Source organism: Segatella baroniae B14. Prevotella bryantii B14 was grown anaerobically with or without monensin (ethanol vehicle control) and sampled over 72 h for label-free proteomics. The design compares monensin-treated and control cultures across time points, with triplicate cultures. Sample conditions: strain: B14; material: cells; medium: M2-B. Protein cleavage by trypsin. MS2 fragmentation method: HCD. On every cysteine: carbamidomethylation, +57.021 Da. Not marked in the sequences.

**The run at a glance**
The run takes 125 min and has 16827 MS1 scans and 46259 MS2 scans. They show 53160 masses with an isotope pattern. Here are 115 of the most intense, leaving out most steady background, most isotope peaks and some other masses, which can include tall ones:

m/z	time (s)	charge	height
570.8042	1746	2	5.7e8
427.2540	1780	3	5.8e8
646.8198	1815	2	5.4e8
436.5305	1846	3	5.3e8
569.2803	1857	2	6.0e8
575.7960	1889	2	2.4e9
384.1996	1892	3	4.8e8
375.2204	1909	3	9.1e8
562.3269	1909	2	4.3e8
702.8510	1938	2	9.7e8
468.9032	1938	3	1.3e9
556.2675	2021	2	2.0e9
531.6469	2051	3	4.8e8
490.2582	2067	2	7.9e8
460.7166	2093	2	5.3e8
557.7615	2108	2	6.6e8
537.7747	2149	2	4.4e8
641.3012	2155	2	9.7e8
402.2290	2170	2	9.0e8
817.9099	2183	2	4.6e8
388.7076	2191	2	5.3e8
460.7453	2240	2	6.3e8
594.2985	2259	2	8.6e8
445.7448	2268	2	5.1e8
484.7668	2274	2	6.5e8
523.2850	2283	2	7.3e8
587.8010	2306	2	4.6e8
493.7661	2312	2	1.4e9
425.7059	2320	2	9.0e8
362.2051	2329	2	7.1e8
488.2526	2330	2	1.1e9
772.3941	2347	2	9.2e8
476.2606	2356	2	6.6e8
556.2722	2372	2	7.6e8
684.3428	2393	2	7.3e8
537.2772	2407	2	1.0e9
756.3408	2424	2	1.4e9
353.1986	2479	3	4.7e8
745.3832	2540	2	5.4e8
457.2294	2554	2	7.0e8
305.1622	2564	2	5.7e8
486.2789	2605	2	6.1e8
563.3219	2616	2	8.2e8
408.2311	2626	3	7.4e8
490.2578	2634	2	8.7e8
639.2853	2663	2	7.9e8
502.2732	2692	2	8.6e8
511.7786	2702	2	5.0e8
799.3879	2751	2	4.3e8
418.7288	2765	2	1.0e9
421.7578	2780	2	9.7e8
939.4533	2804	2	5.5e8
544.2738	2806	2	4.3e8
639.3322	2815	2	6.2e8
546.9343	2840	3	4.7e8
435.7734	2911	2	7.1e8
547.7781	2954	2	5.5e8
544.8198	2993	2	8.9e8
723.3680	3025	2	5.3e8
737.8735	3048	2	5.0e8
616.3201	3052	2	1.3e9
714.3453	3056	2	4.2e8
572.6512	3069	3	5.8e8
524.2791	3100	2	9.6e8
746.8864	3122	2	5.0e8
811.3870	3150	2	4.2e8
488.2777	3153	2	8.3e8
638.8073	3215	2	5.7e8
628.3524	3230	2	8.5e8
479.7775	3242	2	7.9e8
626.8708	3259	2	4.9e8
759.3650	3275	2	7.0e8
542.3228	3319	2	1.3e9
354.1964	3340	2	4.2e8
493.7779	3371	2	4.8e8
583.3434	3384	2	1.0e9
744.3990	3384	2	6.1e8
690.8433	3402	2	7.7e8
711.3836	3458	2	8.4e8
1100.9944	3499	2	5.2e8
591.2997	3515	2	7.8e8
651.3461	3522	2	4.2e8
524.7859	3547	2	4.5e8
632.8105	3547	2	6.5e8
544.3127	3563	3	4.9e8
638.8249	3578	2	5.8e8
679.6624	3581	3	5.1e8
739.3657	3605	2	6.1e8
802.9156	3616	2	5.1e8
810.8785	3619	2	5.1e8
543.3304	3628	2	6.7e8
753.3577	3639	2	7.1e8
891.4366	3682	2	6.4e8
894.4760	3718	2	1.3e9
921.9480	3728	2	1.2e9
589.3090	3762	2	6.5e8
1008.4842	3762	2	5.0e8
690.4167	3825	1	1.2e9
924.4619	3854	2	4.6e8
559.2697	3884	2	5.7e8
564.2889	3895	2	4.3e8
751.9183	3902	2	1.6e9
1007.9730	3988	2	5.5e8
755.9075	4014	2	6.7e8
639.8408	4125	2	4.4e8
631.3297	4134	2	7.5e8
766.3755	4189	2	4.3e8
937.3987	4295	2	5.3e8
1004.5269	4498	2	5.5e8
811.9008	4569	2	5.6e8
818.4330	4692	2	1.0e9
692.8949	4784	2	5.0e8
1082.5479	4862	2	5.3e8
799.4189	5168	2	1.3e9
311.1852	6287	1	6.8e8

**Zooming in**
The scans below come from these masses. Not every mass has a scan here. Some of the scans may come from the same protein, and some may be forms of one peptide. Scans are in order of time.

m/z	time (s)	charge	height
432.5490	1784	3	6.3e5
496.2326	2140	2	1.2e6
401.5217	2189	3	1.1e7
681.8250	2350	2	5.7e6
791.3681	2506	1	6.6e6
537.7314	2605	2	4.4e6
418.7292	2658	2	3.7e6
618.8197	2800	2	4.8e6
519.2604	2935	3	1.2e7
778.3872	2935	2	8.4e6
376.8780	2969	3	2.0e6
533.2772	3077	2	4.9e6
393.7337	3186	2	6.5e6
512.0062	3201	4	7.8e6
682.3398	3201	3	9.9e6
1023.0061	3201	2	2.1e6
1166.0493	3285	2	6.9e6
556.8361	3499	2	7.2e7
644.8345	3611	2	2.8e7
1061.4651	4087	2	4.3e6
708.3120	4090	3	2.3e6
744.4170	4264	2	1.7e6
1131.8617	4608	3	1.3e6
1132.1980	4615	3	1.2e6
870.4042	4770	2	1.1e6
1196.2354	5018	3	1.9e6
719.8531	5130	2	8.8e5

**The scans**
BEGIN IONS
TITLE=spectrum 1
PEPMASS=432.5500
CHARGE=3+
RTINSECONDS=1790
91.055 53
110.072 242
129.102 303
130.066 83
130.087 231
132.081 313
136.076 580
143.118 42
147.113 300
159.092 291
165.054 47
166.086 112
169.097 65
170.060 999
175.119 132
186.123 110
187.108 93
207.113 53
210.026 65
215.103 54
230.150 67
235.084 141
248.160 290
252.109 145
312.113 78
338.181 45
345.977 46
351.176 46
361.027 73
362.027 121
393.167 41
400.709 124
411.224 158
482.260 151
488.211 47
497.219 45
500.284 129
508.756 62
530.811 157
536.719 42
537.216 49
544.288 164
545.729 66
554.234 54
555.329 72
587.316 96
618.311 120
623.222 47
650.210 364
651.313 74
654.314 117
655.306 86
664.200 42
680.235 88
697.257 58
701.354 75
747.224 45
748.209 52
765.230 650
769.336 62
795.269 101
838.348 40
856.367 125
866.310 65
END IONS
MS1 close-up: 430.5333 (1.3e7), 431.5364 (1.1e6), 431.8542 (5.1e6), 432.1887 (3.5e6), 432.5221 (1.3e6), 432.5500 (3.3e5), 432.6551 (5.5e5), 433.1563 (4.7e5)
Labelled peaks: none
Top candidate: unassigned

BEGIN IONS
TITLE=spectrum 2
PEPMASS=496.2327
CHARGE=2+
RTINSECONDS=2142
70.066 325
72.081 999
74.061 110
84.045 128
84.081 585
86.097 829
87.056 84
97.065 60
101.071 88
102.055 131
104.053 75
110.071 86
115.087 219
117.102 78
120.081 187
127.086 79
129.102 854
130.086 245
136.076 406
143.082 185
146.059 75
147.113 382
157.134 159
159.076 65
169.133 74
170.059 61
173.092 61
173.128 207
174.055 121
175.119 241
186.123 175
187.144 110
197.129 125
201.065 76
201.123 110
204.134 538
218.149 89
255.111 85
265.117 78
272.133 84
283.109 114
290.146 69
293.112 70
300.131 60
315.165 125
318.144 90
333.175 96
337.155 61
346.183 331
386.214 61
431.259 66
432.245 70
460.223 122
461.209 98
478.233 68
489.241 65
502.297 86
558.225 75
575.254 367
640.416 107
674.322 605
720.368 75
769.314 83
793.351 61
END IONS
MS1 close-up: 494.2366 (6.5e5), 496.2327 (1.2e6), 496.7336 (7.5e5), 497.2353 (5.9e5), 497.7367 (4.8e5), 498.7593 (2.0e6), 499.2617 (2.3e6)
Labelled peaks: none
Top candidate: no reliable match

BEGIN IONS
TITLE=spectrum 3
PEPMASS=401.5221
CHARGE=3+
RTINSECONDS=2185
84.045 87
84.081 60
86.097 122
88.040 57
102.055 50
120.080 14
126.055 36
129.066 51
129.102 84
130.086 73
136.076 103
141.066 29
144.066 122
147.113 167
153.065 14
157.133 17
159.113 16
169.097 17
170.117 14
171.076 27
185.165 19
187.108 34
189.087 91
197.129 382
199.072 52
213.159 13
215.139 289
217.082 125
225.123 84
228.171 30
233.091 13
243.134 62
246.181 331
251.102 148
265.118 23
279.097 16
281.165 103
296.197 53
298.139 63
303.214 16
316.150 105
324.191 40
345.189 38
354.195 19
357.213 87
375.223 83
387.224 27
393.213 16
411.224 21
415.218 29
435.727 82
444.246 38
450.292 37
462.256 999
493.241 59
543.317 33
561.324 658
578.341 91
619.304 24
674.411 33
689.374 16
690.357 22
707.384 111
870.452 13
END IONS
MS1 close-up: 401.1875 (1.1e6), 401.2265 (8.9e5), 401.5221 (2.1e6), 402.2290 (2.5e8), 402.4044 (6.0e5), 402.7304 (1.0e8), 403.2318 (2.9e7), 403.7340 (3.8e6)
Labelled peaks: 147.113 [y1 +K]; 303.214 [y2 +R]; 578.341 [y4 +QF]; 707.384 [y5 +E]; 354.195 [y5²⁺]; 870.452 [y6 +Y]; 435.727 [y6²⁺]; 493.241 [y7²⁺ +D]; 217.082 [b2 +DT]; 129.102 [y1-H2O]; 130.086 [y1-NH3]; 689.374 [y5-H2O]; 690.357 [y5-NH3]; 345.189 [y5-H2O²⁺]; 199.072 [b2-H2O]; 88.040 [a1]; 189.087 [a2]; 84.045 [imm E-H2O]; 84.081 [imm K-NH3]; 102.055 [imm E]; 120.080 [imm F]; 136.076 [imm Y]
Top candidate: DTDYEQFRK as its M+1 isotope
Conf.: 99%
Source protein: L-arabinose isomerase (araA, D8DYQ4, Segatella baroniae)

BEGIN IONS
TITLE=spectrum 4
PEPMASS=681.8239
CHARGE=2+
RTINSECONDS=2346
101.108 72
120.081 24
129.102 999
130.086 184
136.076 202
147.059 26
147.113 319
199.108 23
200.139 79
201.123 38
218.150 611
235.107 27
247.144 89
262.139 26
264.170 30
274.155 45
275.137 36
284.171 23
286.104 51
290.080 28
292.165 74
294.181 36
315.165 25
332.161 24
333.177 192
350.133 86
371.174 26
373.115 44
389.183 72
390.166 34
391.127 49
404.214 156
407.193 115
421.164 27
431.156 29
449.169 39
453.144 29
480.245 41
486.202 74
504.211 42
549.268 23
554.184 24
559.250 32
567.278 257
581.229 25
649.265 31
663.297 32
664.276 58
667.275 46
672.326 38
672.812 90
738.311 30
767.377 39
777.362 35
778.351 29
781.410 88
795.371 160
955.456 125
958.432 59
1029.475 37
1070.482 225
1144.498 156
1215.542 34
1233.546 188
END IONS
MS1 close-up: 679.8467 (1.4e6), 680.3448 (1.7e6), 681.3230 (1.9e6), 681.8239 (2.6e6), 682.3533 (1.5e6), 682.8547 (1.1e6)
Labelled peaks: none
Top candidate: none found

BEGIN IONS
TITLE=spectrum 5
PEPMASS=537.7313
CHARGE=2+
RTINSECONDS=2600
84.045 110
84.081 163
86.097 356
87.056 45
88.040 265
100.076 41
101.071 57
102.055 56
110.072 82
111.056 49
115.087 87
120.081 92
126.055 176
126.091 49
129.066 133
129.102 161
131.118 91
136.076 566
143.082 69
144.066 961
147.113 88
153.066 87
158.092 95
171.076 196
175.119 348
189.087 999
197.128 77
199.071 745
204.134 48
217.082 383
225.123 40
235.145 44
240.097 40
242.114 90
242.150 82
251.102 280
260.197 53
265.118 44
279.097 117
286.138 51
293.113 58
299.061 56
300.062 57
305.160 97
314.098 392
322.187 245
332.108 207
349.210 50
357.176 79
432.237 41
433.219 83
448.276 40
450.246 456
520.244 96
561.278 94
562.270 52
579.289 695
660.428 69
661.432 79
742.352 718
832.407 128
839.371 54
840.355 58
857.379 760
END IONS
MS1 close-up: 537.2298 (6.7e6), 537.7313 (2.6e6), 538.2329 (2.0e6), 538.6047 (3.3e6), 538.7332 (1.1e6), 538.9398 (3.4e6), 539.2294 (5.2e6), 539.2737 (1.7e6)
Labelled peaks: 175.119 [y1 +R]; 322.187 [y2 +F]; 450.246 [y3 +Q]; 579.289 [y4 +E]; 742.352 [y5 +Y]; 857.379 [y6 +D]; 217.082 [b2 +DT]; 332.108 [b3 +D]; 158.092 [y1-NH3]; 305.160 [y2-NH3]; 432.237 [y3-H2O]; 433.219 [y3-NH3]; 561.278 [y4-H2O]; 839.371 [y6-H2O]; 840.355 [y6-NH3]; 199.071 [b2-H2O]; 314.098 [b3-H2O]; 88.040 [a1]; 189.087 [a2]; 251.102 [int. DY-CO]; 265.118 [int. YE-CO]; 279.097 [int. DY]; 293.113 [int. YE]; 84.045 [imm E-H2O]; 101.071 [imm Q]; 102.055 [imm E]; 120.081 [imm F]; 136.076 [imm Y]
Top candidate: DTDYEQFR as its M+1 isotope
Conf.: 99%
Source protein: L-arabinose isomerase (araA, D8DYQ4, Segatella baroniae)

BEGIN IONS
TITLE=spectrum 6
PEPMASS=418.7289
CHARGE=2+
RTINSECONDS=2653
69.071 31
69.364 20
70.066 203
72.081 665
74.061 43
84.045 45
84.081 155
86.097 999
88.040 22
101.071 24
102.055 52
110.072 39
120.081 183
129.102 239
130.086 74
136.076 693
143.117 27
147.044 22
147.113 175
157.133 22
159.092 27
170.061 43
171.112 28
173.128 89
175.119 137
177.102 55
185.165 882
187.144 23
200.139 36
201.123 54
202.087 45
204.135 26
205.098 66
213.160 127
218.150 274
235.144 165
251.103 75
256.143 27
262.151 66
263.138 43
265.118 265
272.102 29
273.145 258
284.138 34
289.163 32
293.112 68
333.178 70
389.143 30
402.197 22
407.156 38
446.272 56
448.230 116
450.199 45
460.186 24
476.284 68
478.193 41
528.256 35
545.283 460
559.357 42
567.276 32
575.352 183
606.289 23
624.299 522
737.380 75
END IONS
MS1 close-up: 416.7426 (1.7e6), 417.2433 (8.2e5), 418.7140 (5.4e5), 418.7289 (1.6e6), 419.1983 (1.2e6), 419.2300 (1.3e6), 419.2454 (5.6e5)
Labelled peaks: 147.113 [y1 +K]; 218.150 [y2 +A]; 333.178 [y3 +D]; 567.276 [y5 +FS]; 624.299 [y6 +G]; 737.380 [y7 +I]; 213.160 [b2 +VI]; 129.102 [y1-H2O]; 130.086 [y1-NH3]; 200.139 [y2-H2O]; 201.123 [y2-NH3]; 402.197 [y4-H2O]; 606.289 [y6-H2O]; 185.165 [a2]; 143.117 [int. IG-CO]; 171.112 [int. IG]; 177.102 [int. GF-CO]; 205.098 [int. GF]; 407.156 [int. GFSD]; 72.081 [imm V]; 84.081 [imm K-NH3]; 86.097 [imm L/I]; 88.040 [imm D]; 120.081 [imm F]
Top candidate: VIGFSDAK
Conf.: 99%
Source protein: Aspartate carbamoyltransferase (pyrB, D8DWU0, Segatella baroniae)

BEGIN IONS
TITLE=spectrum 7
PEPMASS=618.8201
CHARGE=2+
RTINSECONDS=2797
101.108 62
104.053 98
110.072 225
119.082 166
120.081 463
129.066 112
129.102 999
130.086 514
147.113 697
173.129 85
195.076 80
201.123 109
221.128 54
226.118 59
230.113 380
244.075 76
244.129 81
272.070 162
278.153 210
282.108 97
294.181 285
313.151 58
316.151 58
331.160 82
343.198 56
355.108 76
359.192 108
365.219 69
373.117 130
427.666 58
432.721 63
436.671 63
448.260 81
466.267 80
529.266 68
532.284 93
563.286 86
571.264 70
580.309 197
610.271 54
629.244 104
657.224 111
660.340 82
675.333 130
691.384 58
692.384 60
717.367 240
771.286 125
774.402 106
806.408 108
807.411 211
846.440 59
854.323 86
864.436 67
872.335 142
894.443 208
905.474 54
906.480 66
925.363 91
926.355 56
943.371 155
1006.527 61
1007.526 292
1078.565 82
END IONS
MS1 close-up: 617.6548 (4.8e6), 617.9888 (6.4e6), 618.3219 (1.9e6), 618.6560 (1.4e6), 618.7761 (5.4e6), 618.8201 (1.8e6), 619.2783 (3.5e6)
Labelled peaks: 532.284 [y5]; 660.340 [y6 +Q]; 807.411 [y7 +F]; 894.443 [y8 +S]; 1007.526 [y9 +L]; 230.113 [b2 +TQ]; 343.198 [b3 +L]; 806.408 [b7]; 226.118 [int. TAA-H2O]; 244.129 [int. TAA]; 120.081 [imm F]
Top candidate: TQLSFQTAANR
Conf.: 99%
Source protein: Aspartate carbamoyltransferase (pyrB, D8DWU0, Segatella baroniae)
Probable second peptide in the scan: KSDISGSVATVDKDAVMK, charge 3, m/z 617.65; its peaks: 147.113 [y1]; 278.153 [y2]; 331.160 [b3]; 448.260 [y4]; 563.286 [y5]; 675.333 [b7]; 691.384 [y6]; 774.402 [b8]; 905.474 [y8]; 1006.527 [y9]

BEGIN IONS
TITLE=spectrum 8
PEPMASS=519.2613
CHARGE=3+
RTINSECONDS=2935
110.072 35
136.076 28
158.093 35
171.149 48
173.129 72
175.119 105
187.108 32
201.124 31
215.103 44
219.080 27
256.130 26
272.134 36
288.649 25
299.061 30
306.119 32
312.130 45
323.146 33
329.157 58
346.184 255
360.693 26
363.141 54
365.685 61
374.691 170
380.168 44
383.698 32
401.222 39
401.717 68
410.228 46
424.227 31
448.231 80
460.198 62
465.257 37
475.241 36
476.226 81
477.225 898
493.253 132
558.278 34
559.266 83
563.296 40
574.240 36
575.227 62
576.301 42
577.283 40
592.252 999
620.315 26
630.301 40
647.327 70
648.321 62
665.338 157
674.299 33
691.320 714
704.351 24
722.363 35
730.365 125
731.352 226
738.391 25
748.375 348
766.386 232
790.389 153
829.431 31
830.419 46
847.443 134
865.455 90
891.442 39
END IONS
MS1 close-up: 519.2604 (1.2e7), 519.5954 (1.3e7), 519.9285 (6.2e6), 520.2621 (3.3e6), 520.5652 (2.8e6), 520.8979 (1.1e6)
Labelled peaks: 175.119 [y1 +R]; 346.184 [y3 +GN]; 477.225 [y4 +M]; 592.252 [y5 +D]; 691.320 [y6 +V]; 790.389 [y7 +V]; 891.442 [y8 +T]; 323.146 [b3 +QGH]; 380.168 [b4 +G]; 493.253 [b5 +I]; 665.338 [b7 +TA]; 766.386 [b8 +T]; 383.698 [b8²⁺]; 865.455 [b9 +V]; 272.134 [y2-NH3]; 329.157 [y3-NH3]; 460.198 [y4-NH3]; 574.240 [y5-H2O]; 575.227 [y5-NH3]; 674.299 [y6-NH3]; 306.119 [b3-NH3]; 363.141 [b4-NH3]; 475.241 [b5-H2O]; 476.226 [b5-NH3]; 288.649 [b6-H2O²⁺]; 647.327 [b7-H2O]; 748.375 [b8-H2O]; 374.691 [b8-H2O²⁺]; 847.443 [b9-H2O]; 424.227 [b9-H2O²⁺]; 158.093 [a2]; 465.257 [a5]; 738.391 [a8]; 173.129 [int. TV-CO]; 187.108 [int. VD-CO]; 201.124 [int. TV]; 215.103 [int. VD]; 110.072 [imm H]
Top candidate: QGHGITATVVDMGNR
Conf.: 99%
Source protein: L-arabinose isomerase (araA, D8DYQ4, Segatella baroniae)

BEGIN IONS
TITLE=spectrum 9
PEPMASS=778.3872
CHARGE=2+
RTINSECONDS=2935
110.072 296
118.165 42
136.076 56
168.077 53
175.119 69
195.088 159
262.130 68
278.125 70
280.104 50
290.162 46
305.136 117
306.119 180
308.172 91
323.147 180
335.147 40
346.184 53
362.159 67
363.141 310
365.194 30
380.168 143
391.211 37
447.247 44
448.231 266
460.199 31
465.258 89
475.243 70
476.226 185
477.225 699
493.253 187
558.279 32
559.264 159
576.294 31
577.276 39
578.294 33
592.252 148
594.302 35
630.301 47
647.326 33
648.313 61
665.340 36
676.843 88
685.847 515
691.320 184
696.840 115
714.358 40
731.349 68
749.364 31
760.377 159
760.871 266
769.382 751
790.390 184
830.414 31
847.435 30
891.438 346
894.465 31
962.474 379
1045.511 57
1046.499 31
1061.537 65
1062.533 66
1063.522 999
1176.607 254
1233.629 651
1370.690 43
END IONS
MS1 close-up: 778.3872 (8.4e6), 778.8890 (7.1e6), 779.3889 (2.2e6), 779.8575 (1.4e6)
The same neutral mass as scan 8, in a different charge state and at about the same time. The peaks in common include scan 8's b7, y1, y3, y4, y5, y6, y7 and y8.
Labelled peaks: 175.119 [y1 +R]; 346.184 [y3 +GN]; 477.225 [y4 +M]; 592.252 [y5 +D]; 691.320 [y6 +V]; 790.390 [y7 +V]; 891.438 [y8 +T]; 962.474 [y9 +A]; 1063.522 [y10 +T]; 1176.607 [y11 +I]; 1233.629 [y12 +G]; 1370.690 [y13 +H]; 685.847 [y13²⁺]; 714.358 [y14²⁺ +G]; 323.147 [b3 +QGH]; 380.168 [b4 +G]; 493.253 [b5 +I]; 594.302 [b6 +T]; 665.340 [b7 +A]; 460.199 [y4-NH3]; 1045.511 [y10-H2O]; 1046.499 [y10-NH3]; 676.843 [y13-H2O²⁺]; 168.077 [b2-H2O]; 305.136 [b3-H2O]; 306.119 [b3-NH3]; 362.159 [b4-H2O]; 363.141 [b4-NH3]; 475.243 [b5-H2O]; 476.226 [b5-NH3]; 576.294 [b6-H2O]; 577.276 [b6-NH3]; 647.326 [b7-H2O]; 648.313 [b7-NH3]; 749.364 [b8-NH3]; 1061.537 [b11-H2O]; 1062.533 [b11-NH3]; 465.258 [a5]; 769.382 [parent-H2O²⁺]; 195.088 [int. GH]; 308.172 [int. HGI]; 365.194 [int. GHGI]; 110.072 [imm H]
Top candidate: QGHGITATVVDMGNR
Conf.: 99%
Source protein: L-arabinose isomerase (araA, D8DYQ4, Segatella baroniae)

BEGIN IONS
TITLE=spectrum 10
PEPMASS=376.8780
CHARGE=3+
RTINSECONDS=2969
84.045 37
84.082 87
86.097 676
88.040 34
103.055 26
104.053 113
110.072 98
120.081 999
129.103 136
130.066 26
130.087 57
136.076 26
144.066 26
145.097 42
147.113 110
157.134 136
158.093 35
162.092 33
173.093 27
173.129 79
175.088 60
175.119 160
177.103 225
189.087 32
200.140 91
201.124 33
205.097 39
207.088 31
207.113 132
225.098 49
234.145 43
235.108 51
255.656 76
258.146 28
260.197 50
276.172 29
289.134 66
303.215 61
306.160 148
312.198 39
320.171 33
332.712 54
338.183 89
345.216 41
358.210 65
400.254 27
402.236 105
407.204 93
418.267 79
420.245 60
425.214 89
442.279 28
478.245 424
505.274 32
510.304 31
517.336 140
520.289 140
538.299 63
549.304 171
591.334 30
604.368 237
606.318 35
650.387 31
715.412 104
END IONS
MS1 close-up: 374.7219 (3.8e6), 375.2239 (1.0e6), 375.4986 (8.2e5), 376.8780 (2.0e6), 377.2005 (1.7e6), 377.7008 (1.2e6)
Labelled peaks: 175.119 [y1 +R]; 306.160 [y2 +M]; 478.245 [y4 +TA]; 591.334 [y5 +I]; 201.124 [b2 +TV]; 338.183 [b3 +H]; 425.214 [b4 +S]; 538.299 [b5 +L]; 158.093 [y1-NH3]; 289.134 [y2-NH3]; 320.171 [b3-H2O]; 407.204 [b4-H2O]; 520.289 [b5-H2O]; 173.129 [a2]; 510.304 [a5]; 86.097 [imm L/I]; 104.053 [imm M]; 110.072 [imm H]
Top candidate: TVHSLITAMR
Conf.: 99%
Source protein: Aspartate carbamoyltransferase (pyrB, D8DWU0, Segatella baroniae)

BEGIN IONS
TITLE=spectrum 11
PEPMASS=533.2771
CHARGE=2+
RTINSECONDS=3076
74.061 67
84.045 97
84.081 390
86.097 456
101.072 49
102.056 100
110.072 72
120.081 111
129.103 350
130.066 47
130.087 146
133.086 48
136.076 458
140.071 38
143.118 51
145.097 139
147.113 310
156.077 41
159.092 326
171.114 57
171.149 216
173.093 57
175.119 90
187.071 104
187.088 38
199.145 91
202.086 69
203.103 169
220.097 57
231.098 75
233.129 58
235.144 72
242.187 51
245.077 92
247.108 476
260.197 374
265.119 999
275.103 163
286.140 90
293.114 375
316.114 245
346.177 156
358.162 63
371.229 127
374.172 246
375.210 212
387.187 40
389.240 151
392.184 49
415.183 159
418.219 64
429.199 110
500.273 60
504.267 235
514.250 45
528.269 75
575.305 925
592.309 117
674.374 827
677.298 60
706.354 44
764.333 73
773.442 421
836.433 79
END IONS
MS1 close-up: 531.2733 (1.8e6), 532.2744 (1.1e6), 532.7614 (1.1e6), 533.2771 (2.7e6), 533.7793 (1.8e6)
Labelled peaks: 147.113 [y1 +K]; 260.197 [y2 +L]; 389.240 [y3 +E]; 504.267 [y4 +D]; 575.305 [y5 +A]; 674.374 [y6 +V]; 773.442 [y7 +V]; 293.114 [b2 +EY]; 392.184 [b3 +V]; 129.103 [y1-H2O]; 130.087 [y1-NH3]; 242.187 [y2-H2O]; 371.229 [y3-H2O]; 275.103 [b2-H2O]; 374.172 [b3-H2O]; 102.056 [a1]; 265.119 [a2]; 143.118 [int. VA-CO]; 171.114 [int. VA]; 171.149 [int. VV-CO]; 187.071 [int. AD]; 199.145 [int. VV]; 245.077 [int. DE]; 286.140 [int. VAD]; 316.114 [int. ADE]; 358.162 [int. DEL]; 415.183 [int. VADE]; 429.199 [int. ADEL]; 84.045 [imm E-H2O]; 84.081 [imm K-NH3]; 86.097 [imm L/I]; 136.076 [imm Y]
Top candidate: EYVVADELK
Conf.: 99%
Source protein: L-arabinose isomerase (araA, D8DYQ4, Segatella baroniae)

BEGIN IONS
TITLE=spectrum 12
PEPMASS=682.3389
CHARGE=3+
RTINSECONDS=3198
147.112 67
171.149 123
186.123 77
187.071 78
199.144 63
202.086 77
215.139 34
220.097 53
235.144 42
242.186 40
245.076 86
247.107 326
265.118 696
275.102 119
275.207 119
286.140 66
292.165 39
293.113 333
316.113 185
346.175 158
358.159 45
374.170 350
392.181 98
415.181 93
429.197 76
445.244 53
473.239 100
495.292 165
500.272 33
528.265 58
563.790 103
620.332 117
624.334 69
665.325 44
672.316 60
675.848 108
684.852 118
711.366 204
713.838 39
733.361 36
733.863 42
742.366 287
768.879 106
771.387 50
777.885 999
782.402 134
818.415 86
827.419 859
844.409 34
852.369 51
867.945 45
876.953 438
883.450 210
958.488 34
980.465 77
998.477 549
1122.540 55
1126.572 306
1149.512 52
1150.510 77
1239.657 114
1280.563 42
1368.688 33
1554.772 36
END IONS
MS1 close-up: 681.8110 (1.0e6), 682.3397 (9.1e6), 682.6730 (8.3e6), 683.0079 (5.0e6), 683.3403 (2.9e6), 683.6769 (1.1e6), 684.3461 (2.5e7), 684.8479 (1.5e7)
Against scan 11, this peptide measures about 979.46 Da heavier. Shared peaks include scan 11's b2, b3 and y1. Shifted by that mass: scan 11's y2 to 1239.657 (y11 here), y3 to 1368.688 (y12 here), y5 to 1554.772 (y14 here).
Labelled peaks: 147.112 [y1 +K]; 275.207 [y2 +K]; 495.292 [y4 +GY]; 624.334 [y5 +E]; 711.366 [y6 +S]; 782.402 [y7 +A]; 883.450 [y8 +T]; 998.477 [y9 +D]; 1126.572 [y10 +K]; 563.790 [y10²⁺]; 1239.657 [y11 +L]; 620.332 [y11²⁺]; 1368.688 [y12 +E]; 684.852 [y12²⁺]; 742.366 [y13²⁺ +D]; 1554.772 [y14 +A]; 777.885 [y14²⁺]; 827.419 [y15²⁺ +V]; 876.953 [y16²⁺ +V]; 958.488 [y17²⁺ +Y]; 293.113 [b2 +EY]; 392.181 [b3 +V]; 980.465 [y9-H2O]; 675.848 [y12-H2O²⁺]; 733.361 [y13-H2O²⁺]; 768.879 [y14-H2O²⁺]; 818.415 [y15-H2O²⁺]; 867.945 [y16-H2O²⁺]; 275.102 [b2-H2O]; 374.170 [b3-H2O]; 473.239 [b4-H2O]; 265.118 [a2]; 171.149 [int. VV-CO]; 187.071 [int. AD]; 199.144 [int. VV]; 242.186 [int. LK]; 245.076 [int. DE]; 286.140 [int. VAD]; 292.165 [int. YK]; 316.113 [int. ADE]; 358.159 [int. DEL]; 415.181 [int. VADE]; 429.197 [int. ADEL]; 733.863 [y13-H2O²⁺ 13C]
Top candidate: EYVVADELKDTASEGYKK
Conf.: 99%
Source protein: L-arabinose isomerase (araA, D8DYQ4, Segatella baroniae)

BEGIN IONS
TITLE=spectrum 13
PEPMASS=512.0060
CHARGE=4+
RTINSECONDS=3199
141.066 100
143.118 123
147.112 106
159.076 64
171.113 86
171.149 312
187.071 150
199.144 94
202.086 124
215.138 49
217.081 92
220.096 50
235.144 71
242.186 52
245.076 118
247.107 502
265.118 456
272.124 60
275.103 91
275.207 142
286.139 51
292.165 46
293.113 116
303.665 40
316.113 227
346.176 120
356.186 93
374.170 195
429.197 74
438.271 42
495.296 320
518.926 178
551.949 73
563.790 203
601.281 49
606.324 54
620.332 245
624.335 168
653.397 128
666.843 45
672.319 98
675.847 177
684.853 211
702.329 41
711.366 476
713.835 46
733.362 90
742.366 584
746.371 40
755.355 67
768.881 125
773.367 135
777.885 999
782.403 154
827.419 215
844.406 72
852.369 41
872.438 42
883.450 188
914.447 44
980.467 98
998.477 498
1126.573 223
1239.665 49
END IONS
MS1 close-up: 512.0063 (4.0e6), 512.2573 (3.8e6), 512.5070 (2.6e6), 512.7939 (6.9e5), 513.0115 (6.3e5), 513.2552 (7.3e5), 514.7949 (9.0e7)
The same neutral mass as scan 12, in a different charge state and at about the same time. Shared peaks include scan 12's y10, y10²⁺, y11, y11²⁺, y12²⁺, y13²⁺, y14²⁺ and y15²⁺.
Labelled peaks: 147.112 [y1 +K]; 275.207 [y2 +K]; 438.271 [y3 +Y]; 495.296 [y4 +G]; 624.335 [y5 +E]; 711.366 [y6 +S]; 356.186 [y6²⁺]; 782.403 [y7 +A]; 883.450 [y8 +T]; 998.477 [y9 +D]; 1126.573 [y10 +K]; 563.790 [y10²⁺]; 1239.665 [y11 +L]; 620.332 [y11²⁺]; 684.853 [y12²⁺ +E]; 742.366 [y13²⁺ +D]; 777.885 [y14²⁺ +A]; 518.926 [y14³⁺]; 827.419 [y15²⁺ +V]; 551.949 [y15³⁺]; 293.113 [b2 +EY]; 606.324 [y5-H2O]; 303.665 [y5-H2O²⁺]; 980.467 [y9-H2O]; 675.847 [y12-H2O²⁺]; 733.362 [y13-H2O²⁺]; 768.881 [y14-H2O²⁺]; 275.103 [b2-H2O]; 374.170 [b3-H2O]; 265.118 [a2]; 141.066 [int. AS-H2O]; 143.118 [int. VA-CO]; 159.076 [int. AS]; 171.113 [int. VA]; 171.149 [int. VV-CO]; 187.071 [int. AD]; 199.144 [int. VV]; 217.081 [int. DT]; 242.186 [int. LK]; 245.076 [int. DE]; 286.139 [int. VAD]; 292.165 [int. YK]; 316.113 [int. ADE]; 429.197 [int. ADEL]
Top candidate: EYVVADELKDTASEGYKK
Conf.: 99%
Source protein: L-arabinose isomerase (araA, D8DYQ4, Segatella baroniae)

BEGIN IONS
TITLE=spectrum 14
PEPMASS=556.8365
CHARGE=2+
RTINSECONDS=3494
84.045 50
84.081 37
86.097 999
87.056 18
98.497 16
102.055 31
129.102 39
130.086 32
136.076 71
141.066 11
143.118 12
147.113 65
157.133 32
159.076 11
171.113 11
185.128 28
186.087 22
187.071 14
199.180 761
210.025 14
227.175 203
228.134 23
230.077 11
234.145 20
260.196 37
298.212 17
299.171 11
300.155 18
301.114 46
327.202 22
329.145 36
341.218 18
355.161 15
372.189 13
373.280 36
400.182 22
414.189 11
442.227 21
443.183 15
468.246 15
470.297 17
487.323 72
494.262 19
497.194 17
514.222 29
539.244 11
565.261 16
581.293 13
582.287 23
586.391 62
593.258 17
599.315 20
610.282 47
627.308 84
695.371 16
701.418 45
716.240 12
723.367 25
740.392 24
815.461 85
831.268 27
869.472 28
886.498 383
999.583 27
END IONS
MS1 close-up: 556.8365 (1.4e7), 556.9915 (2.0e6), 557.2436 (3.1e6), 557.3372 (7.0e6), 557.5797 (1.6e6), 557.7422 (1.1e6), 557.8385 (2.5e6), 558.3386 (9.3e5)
Labelled peaks: 147.113 [y1 +K]; 260.196 [y2 +I]; 373.280 [y3 +L]; 487.323 [y4 +N]; 586.391 [y5 +V]; 701.418 [y6 +D]; 815.461 [y7 +N]; 886.498 [y8 +A]; 999.583 [y9 +I]; 227.175 [b2 +LI]; 298.212 [b3 +A]; 740.392 [b7]; 129.102 [y1-H2O]; 130.086 [y1-NH3]; 470.297 [y4-NH3]; 869.472 [y8-NH3]; 723.367 [b7-NH3]; 199.180 [a2]; 157.133 [int. IA-CO]; 185.128 [int. IA]; 186.087 [int. AN]; 228.134 [int. NL]; 230.077 [int. ND]; 299.171 [int. IAN]; 301.114 [int. AND]; 327.202 [int. VNL]; 329.145 [int. NDV]; 341.218 [int. NLI]; 400.182 [int. ANDV]; 442.227 [int. DVNL]; 84.081 [imm K-NH3]; 86.097 [imm L/I]; 87.056 [imm N]
Top candidate: LIANDVNLIK
Conf.: 99%
Source protein: L-arabinose isomerase (araA, D8DYQ4, Segatella baroniae)

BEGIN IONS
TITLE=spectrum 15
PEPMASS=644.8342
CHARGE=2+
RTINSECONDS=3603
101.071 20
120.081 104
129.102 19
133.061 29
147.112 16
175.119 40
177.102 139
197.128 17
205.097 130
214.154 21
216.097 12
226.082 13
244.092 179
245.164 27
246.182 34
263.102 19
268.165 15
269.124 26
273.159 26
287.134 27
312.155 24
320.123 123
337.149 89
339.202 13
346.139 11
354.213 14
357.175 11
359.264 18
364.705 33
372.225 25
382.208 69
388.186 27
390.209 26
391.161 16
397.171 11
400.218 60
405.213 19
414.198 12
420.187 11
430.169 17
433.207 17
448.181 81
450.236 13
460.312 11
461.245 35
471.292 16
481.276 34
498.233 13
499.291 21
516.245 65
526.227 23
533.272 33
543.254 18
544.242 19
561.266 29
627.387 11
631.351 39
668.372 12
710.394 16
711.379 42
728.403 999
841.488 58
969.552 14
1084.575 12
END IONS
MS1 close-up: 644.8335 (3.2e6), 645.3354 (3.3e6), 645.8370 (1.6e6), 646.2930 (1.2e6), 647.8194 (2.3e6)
Labelled peaks: 175.119 [y1 +R]; 390.209 [y3 +SQ]; 461.245 [y4 +A]; 631.351 [y6 +GL]; 728.403 [y7 +P]; 364.705 [y7²⁺]; 841.488 [y8 +I]; 969.552 [y9 +Q]; 1084.575 [y10 +D]; 205.097 [b2 +GF]; 320.123 [b3 +D]; 448.181 [b4 +Q]; 561.266 [b5 +I]; 710.394 [y7-H2O]; 711.379 [y7-NH3]; 430.169 [b4-H2O]; 543.254 [b5-H2O]; 544.242 [b5-NH3]; 177.102 [a2]; 420.187 [a4]; 533.272 [a5]; 216.097 [int. SQ]; 244.092 [int. DQ]; 263.102 [int. FD]; 268.165 [int. IPG]; 269.124 [int. ASQ-H2O]; 287.134 [int. ASQ]; 339.202 [int. QIP]; 357.175 [int. DQI]; 391.161 [int. FDQ]; 400.218 [int. LASQ]; 101.071 [imm Q]; 120.081 [imm F]
Top candidate: GFDQIPGLASQR
Conf.: 99%
Source protein: L-arabinose isomerase (araA, D8DYQ4, Segatella baroniae)

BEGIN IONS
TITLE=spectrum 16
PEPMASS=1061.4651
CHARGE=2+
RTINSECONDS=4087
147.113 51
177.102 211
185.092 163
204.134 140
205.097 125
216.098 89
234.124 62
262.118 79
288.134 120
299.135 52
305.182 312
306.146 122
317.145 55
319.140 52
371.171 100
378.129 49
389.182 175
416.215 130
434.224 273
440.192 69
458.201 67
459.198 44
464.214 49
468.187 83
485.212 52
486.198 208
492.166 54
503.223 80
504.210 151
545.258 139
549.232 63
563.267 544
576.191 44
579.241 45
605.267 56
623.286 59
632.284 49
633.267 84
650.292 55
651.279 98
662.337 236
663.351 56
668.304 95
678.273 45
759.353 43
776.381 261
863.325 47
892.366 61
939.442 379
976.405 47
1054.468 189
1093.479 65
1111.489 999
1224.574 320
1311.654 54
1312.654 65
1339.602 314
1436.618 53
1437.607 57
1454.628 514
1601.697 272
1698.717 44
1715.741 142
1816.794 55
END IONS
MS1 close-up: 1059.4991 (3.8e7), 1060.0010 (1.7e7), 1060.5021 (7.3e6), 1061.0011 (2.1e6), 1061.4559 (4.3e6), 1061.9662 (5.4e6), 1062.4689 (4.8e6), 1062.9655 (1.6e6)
Labelled peaks: 147.113 [y1 +K]; 204.134 [y2 +G]; 305.182 [y3 +T]; 434.224 [y4 +E]; 563.267 [y5 +E]; 662.337 [y6 +V]; 776.381 [y7 +N]; 939.442 [y8 +Y]; 1054.468 [y9 +D]; 1111.489 [y10 +G]; 1224.574 [y11 +L]; 1339.602 [y12 +D]; 1454.628 [y13 +D]; 1601.697 [y14 +F]; 1715.741 [y15 +N]; 1816.794 [y16 +T]; 205.097 [b2 +GF]; 306.146 [b3 +T]; 668.304 [b6 +TNF]; 416.215 [y4-H2O]; 545.258 [y5-H2O]; 759.353 [y7-NH3]; 1093.479 [y10-H2O]; 1436.618 [y13-H2O]; 1437.607 [y13-NH3]; 1698.717 [y15-NH3]; 288.134 [b3-H2O]; 389.182 [b4-H2O]; 503.223 [b5-H2O]; 504.210 [b5-NH3]; 650.292 [b6-H2O]; 651.279 [b6-NH3]; 177.102 [a2]; 216.098 [int. TN]; 234.124 [int. NF-CO]; 262.118 [int. NF]; 299.135 [int. TTN-H2O]; 317.145 [int. TTN]; 378.129 [int. FDD]; 464.214 [int. FTTN]
Top candidate: GFTTNFDDLGDYNVEETGK
Conf.: 99%
Source protein: L-arabinose isomerase (araA, D8DYQ4, Segatella baroniae)

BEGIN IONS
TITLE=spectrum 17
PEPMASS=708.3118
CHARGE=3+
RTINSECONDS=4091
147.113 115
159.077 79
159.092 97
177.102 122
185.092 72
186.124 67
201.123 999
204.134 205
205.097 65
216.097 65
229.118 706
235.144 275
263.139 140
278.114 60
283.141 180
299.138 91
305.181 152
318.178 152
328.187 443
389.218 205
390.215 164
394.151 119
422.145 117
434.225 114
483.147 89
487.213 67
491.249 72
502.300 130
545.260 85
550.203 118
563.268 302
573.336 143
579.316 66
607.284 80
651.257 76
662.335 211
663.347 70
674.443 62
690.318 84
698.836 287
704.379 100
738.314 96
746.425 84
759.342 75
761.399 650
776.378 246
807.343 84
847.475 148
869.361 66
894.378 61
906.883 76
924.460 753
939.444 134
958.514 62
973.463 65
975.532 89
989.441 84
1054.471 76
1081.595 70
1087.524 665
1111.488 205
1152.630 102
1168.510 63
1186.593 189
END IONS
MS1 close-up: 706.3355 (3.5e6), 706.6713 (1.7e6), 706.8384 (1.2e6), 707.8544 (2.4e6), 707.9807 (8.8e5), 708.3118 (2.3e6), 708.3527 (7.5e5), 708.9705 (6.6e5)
Labelled peaks: 147.113 [y1 +K]; 204.134 [y2 +G]; 305.181 [y3 +T]; 434.225 [y4 +E]; 563.268 [y5 +E]; 662.335 [y6 +V]; 776.378 [y7 +N]; 939.444 [y8 +Y]; 1054.471 [y9 +D]; 1111.488 [y10 +G]; 205.097 [b2 +GF]; 186.124 [y2-H2O]; 545.260 [y5-H2O]; 177.102 [a2]
Top candidate: GFTTNFDDLGDYNVEETGK as its M+1 isotope
Conf.: 95%
Next best: GFTTN[Deamidated]FDDLGDYNVEETGK (confidence 5%)
Source protein: L-arabinose isomerase (araA, D8DYQ4, Segatella baroniae)

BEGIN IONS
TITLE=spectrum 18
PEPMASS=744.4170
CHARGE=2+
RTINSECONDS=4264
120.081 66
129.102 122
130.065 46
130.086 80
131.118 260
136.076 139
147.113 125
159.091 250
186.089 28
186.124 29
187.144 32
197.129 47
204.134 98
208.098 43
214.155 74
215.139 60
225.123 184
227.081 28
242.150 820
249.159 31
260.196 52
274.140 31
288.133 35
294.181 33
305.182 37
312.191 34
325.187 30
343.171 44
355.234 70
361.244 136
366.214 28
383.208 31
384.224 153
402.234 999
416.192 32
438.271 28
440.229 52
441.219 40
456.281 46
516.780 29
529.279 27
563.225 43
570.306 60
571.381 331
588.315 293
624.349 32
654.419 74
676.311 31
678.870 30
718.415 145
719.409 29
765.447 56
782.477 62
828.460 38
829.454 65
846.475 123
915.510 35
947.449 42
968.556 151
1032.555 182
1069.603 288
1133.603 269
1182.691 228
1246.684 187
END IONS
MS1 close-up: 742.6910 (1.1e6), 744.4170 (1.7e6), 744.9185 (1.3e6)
Labelled peaks: 1032.555 [y8]; 516.780 [y8²⁺]; 1133.603 [y9 +T]; 1246.684 [y10 +L]; 242.150 [b2 +QL]; 355.234 [b3 +L]; 456.281 [b4 +T]; 225.123 [b2-NH3]; 438.271 [b4-H2O]; 214.155 [a2]; 294.181 [int. LTP-H2O]; 312.191 [int. LTP]; 120.081 [imm F]
Top candidate: QLLTPLRDQFTR
Conf.: 90%
Source protein: Beta-galactosidase (lacZ, P00722, Escherichia coli)

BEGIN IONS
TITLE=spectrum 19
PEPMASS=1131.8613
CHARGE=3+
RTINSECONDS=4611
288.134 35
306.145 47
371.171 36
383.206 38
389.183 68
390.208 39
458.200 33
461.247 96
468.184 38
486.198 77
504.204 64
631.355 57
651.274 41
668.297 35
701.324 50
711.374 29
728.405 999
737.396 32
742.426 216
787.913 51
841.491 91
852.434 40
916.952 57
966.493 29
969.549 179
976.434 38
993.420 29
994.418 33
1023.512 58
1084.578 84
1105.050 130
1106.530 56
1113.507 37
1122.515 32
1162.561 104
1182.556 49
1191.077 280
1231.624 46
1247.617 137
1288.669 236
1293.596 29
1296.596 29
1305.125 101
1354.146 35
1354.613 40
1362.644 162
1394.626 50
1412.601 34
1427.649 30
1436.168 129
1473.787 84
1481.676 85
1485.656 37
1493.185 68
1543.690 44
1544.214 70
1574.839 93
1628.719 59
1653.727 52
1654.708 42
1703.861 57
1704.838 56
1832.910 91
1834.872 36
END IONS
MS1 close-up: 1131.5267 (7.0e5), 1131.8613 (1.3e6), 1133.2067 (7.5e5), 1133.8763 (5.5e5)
Labelled peaks: 390.208 [y3 +SQR]; 461.247 [y4 +A]; 631.355 [y6 +GL]; 728.405 [y7 +P]; 841.491 [y8 +I]; 969.549 [y9 +Q]; 1084.578 [y10 +D]; 1231.624 [y11 +F]; 1288.669 [y12 +G]; 1473.787 [y14 +GK]; 737.396 [y14²⁺]; 1574.839 [y15 +T]; 787.913 [y15²⁺]; 1703.861 [y16 +E]; 852.434 [y16²⁺]; 1832.910 [y17 +E]; 916.952 [y17²⁺]; 966.493 [y18²⁺ +V]; 1023.512 [y19²⁺ +N]; 1105.050 [y20²⁺ +Y]; 1162.561 [y21²⁺ +D]; 1191.077 [y22²⁺ +G]; 1247.617 [y23²⁺ +L]; 1305.125 [y24²⁺ +D]; 1362.644 [y25²⁺ +D]; 1436.168 [y26²⁺ +F]; 1493.185 [y27²⁺ +N]; 1543.690 [y28²⁺ +T]; 306.145 [b3 +GFT]; 668.297 [b6 +TNF]; 711.374 [y7-NH3]; 1182.556 [y22-NH3²⁺]; 1296.596 [y24-NH3²⁺]; 1354.146 [y25-NH3²⁺]; 1427.649 [y26-NH3²⁺]; 288.134 [b3-H2O]; 389.183 [b4-H2O]; 504.204 [b5-NH3]; 651.274 [b6-NH3]; 993.420 [b9-H2O]; 994.418 [b9-NH3]
Top candidate: GFTTNFDDLGDYNVEETGKGFDQIPGLASQR as its M+2 isotope
Conf.: 90%
Next best: GFTTN[Deamidated]FDDLGDYNVEETGKGFDQIPGLASQR as its M+1 isotope (confidence 10%)
Source protein: L-arabinose isomerase (araA, D8DYQ4, Segatella baroniae)

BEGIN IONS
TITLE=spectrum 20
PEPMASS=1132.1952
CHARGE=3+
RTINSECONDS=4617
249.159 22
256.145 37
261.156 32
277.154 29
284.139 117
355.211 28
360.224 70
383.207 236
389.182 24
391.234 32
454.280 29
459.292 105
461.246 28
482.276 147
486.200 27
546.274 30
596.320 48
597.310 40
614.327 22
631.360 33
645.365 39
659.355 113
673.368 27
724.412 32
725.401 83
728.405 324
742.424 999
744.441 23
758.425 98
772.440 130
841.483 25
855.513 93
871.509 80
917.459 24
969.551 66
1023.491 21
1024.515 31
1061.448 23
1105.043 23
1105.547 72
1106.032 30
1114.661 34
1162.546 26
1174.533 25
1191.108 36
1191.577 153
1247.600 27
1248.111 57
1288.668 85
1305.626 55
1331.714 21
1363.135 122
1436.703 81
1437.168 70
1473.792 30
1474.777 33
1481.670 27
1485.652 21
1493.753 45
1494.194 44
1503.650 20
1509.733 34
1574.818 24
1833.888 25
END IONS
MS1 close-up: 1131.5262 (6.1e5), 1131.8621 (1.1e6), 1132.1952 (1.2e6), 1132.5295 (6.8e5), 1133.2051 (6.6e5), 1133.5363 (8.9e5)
Labelled peaks: 461.246 [y4]; 631.360 [y6 +GL]; 728.405 [y7 +P]; 841.483 [y8 +I]; 969.551 [y9 +Q]; 1288.668 [y12 +GFD]; 1473.792 [y14 +GK]; 1574.818 [y15 +T]; 1105.547 [y20²⁺]; 1191.577 [y22²⁺ +GD]; 1248.111 [y23²⁺ +L]; 1305.626 [y24²⁺ +D]; 1363.135 [y25²⁺ +D]; 614.327 [y6-NH3]; 389.182 [b4-H2O]
Top candidate: GFTTNFDDLGDYN[Deamidated]VEETGKGFDQIPGLASQR as its M+2 isotope
Conf.: 90%
Source protein: L-arabinose isomerase (araA, D8DYQ4, Segatella baroniae)

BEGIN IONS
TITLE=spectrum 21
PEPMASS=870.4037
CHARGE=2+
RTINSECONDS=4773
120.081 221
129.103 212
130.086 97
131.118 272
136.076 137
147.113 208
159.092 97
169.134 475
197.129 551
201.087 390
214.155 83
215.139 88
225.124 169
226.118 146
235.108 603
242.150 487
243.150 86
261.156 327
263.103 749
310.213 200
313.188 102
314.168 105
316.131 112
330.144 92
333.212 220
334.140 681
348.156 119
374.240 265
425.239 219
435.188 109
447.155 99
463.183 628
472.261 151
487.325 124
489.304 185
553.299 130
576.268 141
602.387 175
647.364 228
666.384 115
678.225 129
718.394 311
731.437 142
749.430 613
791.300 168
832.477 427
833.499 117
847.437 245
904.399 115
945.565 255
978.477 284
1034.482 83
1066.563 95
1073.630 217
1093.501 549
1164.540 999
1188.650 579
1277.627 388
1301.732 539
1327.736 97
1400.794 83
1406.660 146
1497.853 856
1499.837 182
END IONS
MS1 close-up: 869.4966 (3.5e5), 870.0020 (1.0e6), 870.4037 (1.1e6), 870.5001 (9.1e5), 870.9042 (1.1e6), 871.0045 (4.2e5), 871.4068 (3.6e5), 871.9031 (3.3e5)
Labelled peaks: 147.113 [y1 +K]; 261.156 [y2 +N]; 374.240 [y3 +I]; 487.325 [y4 +I]; 718.394 [y6 +AC]; 847.437 [y7 +E]; 978.477 [y8 +M]; 1093.501 [y9 +D]; 1164.540 [y10 +A]; 1277.627 [y11 +I]; 1406.660 [y12 +E]; 263.103 [b2 +DF]; 334.140 [b3 +A]; 463.183 [b4 +E]; 576.268 [b5 +I]; 129.103 [y1-H2O]; 130.086 [y1-NH3]; 316.131 [b3-H2O]; 235.108 [a2]; 435.188 [a4]; 201.087 [int. AE]; 330.144 [int. FAE-H2O]; 348.156 [int. FAE]; 447.155 [int. ADME]; 120.081 [imm F]
Top candidate: DFAEIADMEACIINK
Conf.: 99%
Source protein: L-arabinose isomerase (araA, D8DYQ4, Segatella baroniae)
Probable second peptide in the scan: LQPVIDQLTELGVSVK, charge 2, m/z 870.00; its peaks: 242.150 [b2]; 333.212 [y3]; 489.304 [y5]; 602.387 [y6]; 666.384 [b6]; 832.477 [y8]; 945.565 [y9]; 1188.650 [y11]; 1301.732 [y12]; 1400.794 [y13]; 1497.853 [y14]

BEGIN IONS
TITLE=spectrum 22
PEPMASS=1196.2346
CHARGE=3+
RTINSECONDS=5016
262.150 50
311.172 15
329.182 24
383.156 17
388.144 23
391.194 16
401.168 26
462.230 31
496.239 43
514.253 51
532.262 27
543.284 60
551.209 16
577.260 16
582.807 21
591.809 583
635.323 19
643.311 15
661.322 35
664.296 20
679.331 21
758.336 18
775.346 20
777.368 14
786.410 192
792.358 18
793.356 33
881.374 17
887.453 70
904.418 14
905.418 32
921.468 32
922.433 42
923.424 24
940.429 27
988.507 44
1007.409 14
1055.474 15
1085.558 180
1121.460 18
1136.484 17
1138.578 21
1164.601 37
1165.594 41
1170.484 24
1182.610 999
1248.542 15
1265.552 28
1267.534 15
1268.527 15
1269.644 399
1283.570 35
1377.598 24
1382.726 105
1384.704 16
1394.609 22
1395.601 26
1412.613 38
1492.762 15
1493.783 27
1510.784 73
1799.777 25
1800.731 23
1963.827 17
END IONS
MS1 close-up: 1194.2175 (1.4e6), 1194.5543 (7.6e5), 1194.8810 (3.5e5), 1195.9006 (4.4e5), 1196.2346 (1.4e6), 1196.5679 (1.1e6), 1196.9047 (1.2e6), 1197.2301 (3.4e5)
Labelled peaks: none
Top candidate: no reliable match

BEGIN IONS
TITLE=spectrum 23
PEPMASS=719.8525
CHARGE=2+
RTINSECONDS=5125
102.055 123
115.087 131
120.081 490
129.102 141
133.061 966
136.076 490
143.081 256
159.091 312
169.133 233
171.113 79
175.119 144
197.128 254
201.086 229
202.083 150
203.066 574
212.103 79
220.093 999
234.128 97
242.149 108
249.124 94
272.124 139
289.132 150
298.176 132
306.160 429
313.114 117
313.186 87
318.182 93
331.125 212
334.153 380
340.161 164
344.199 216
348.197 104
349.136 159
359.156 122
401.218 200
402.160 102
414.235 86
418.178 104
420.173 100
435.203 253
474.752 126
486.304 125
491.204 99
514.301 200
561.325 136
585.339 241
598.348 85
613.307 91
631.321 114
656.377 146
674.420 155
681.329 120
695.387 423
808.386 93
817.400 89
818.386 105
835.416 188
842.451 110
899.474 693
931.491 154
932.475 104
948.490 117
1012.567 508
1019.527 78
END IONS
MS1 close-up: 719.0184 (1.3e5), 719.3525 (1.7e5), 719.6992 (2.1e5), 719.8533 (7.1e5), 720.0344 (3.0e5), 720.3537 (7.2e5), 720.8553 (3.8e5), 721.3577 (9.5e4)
Labelled peaks: none
Top candidate: none found

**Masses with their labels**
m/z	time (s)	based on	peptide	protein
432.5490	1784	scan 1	unlabelled	-
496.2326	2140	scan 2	unlabelled	-
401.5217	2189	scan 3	DTDYEQFRK as its M+1 isotope	araA
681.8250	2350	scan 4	unlabelled	-
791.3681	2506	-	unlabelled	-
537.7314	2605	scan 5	DTDYEQFR as its M+1 isotope	araA
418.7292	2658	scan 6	VIGFSDAK	pyrB
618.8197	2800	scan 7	TQLSFQTAANR	pyrB
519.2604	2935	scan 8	QGHGITATVVDMGNR	araA
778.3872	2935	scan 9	QGHGITATVVDMGNR	araA
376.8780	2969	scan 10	TVHSLITAMR	pyrB
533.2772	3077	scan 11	EYVVADELK	araA
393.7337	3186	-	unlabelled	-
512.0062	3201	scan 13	EYVVADELKDTASEGYKK	araA
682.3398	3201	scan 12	EYVVADELKDTASEGYKK	araA
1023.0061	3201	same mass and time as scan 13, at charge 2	EYVVADELKDTASEGYKK	araA
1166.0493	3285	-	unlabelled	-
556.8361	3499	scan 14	LIANDVNLIK	araA
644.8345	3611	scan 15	GFDQIPGLASQR	araA
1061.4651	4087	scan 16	GFTTNFDDLGDYNVEETGK	araA
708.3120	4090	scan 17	GFTTNFDDLGDYNVEETGK as its M+1 isotope	araA
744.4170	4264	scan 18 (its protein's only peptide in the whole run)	QLLTPLRDQFTR	lacZ (rests on one peptide)
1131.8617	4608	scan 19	GFTTNFDDLGDYNVEETGKGFDQIPGLASQR as its M+2 isotope	araA
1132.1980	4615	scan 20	GFTTNFDDLGDYN[Deamidated]VEETGKGFDQIPGLASQR as its M+2 isotope	araA
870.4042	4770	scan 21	DFAEIADMEACIINK	araA
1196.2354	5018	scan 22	unlabelled	-
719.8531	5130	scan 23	unlabelled	-

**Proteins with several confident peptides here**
- Scans 3, 5, 8, 9, 11, 12, 13, 14, 15, 16, 17, 19, 20 and 21: 10 peptides of L-arabinose isomerase (araA, D8DYQ4, Segatella baroniae). These scans cover residues 238-255, 277-307, 400-414, 417-426 and 475-498 of its 514 residues.
- Scans 6, 7 and 10: 3 peptides of Aspartate carbamoyltransferase (pyrB, D8DWU0, Segatella baroniae). These scans cover residues 52-62, 67-74 and 163-172 of its 318 residues.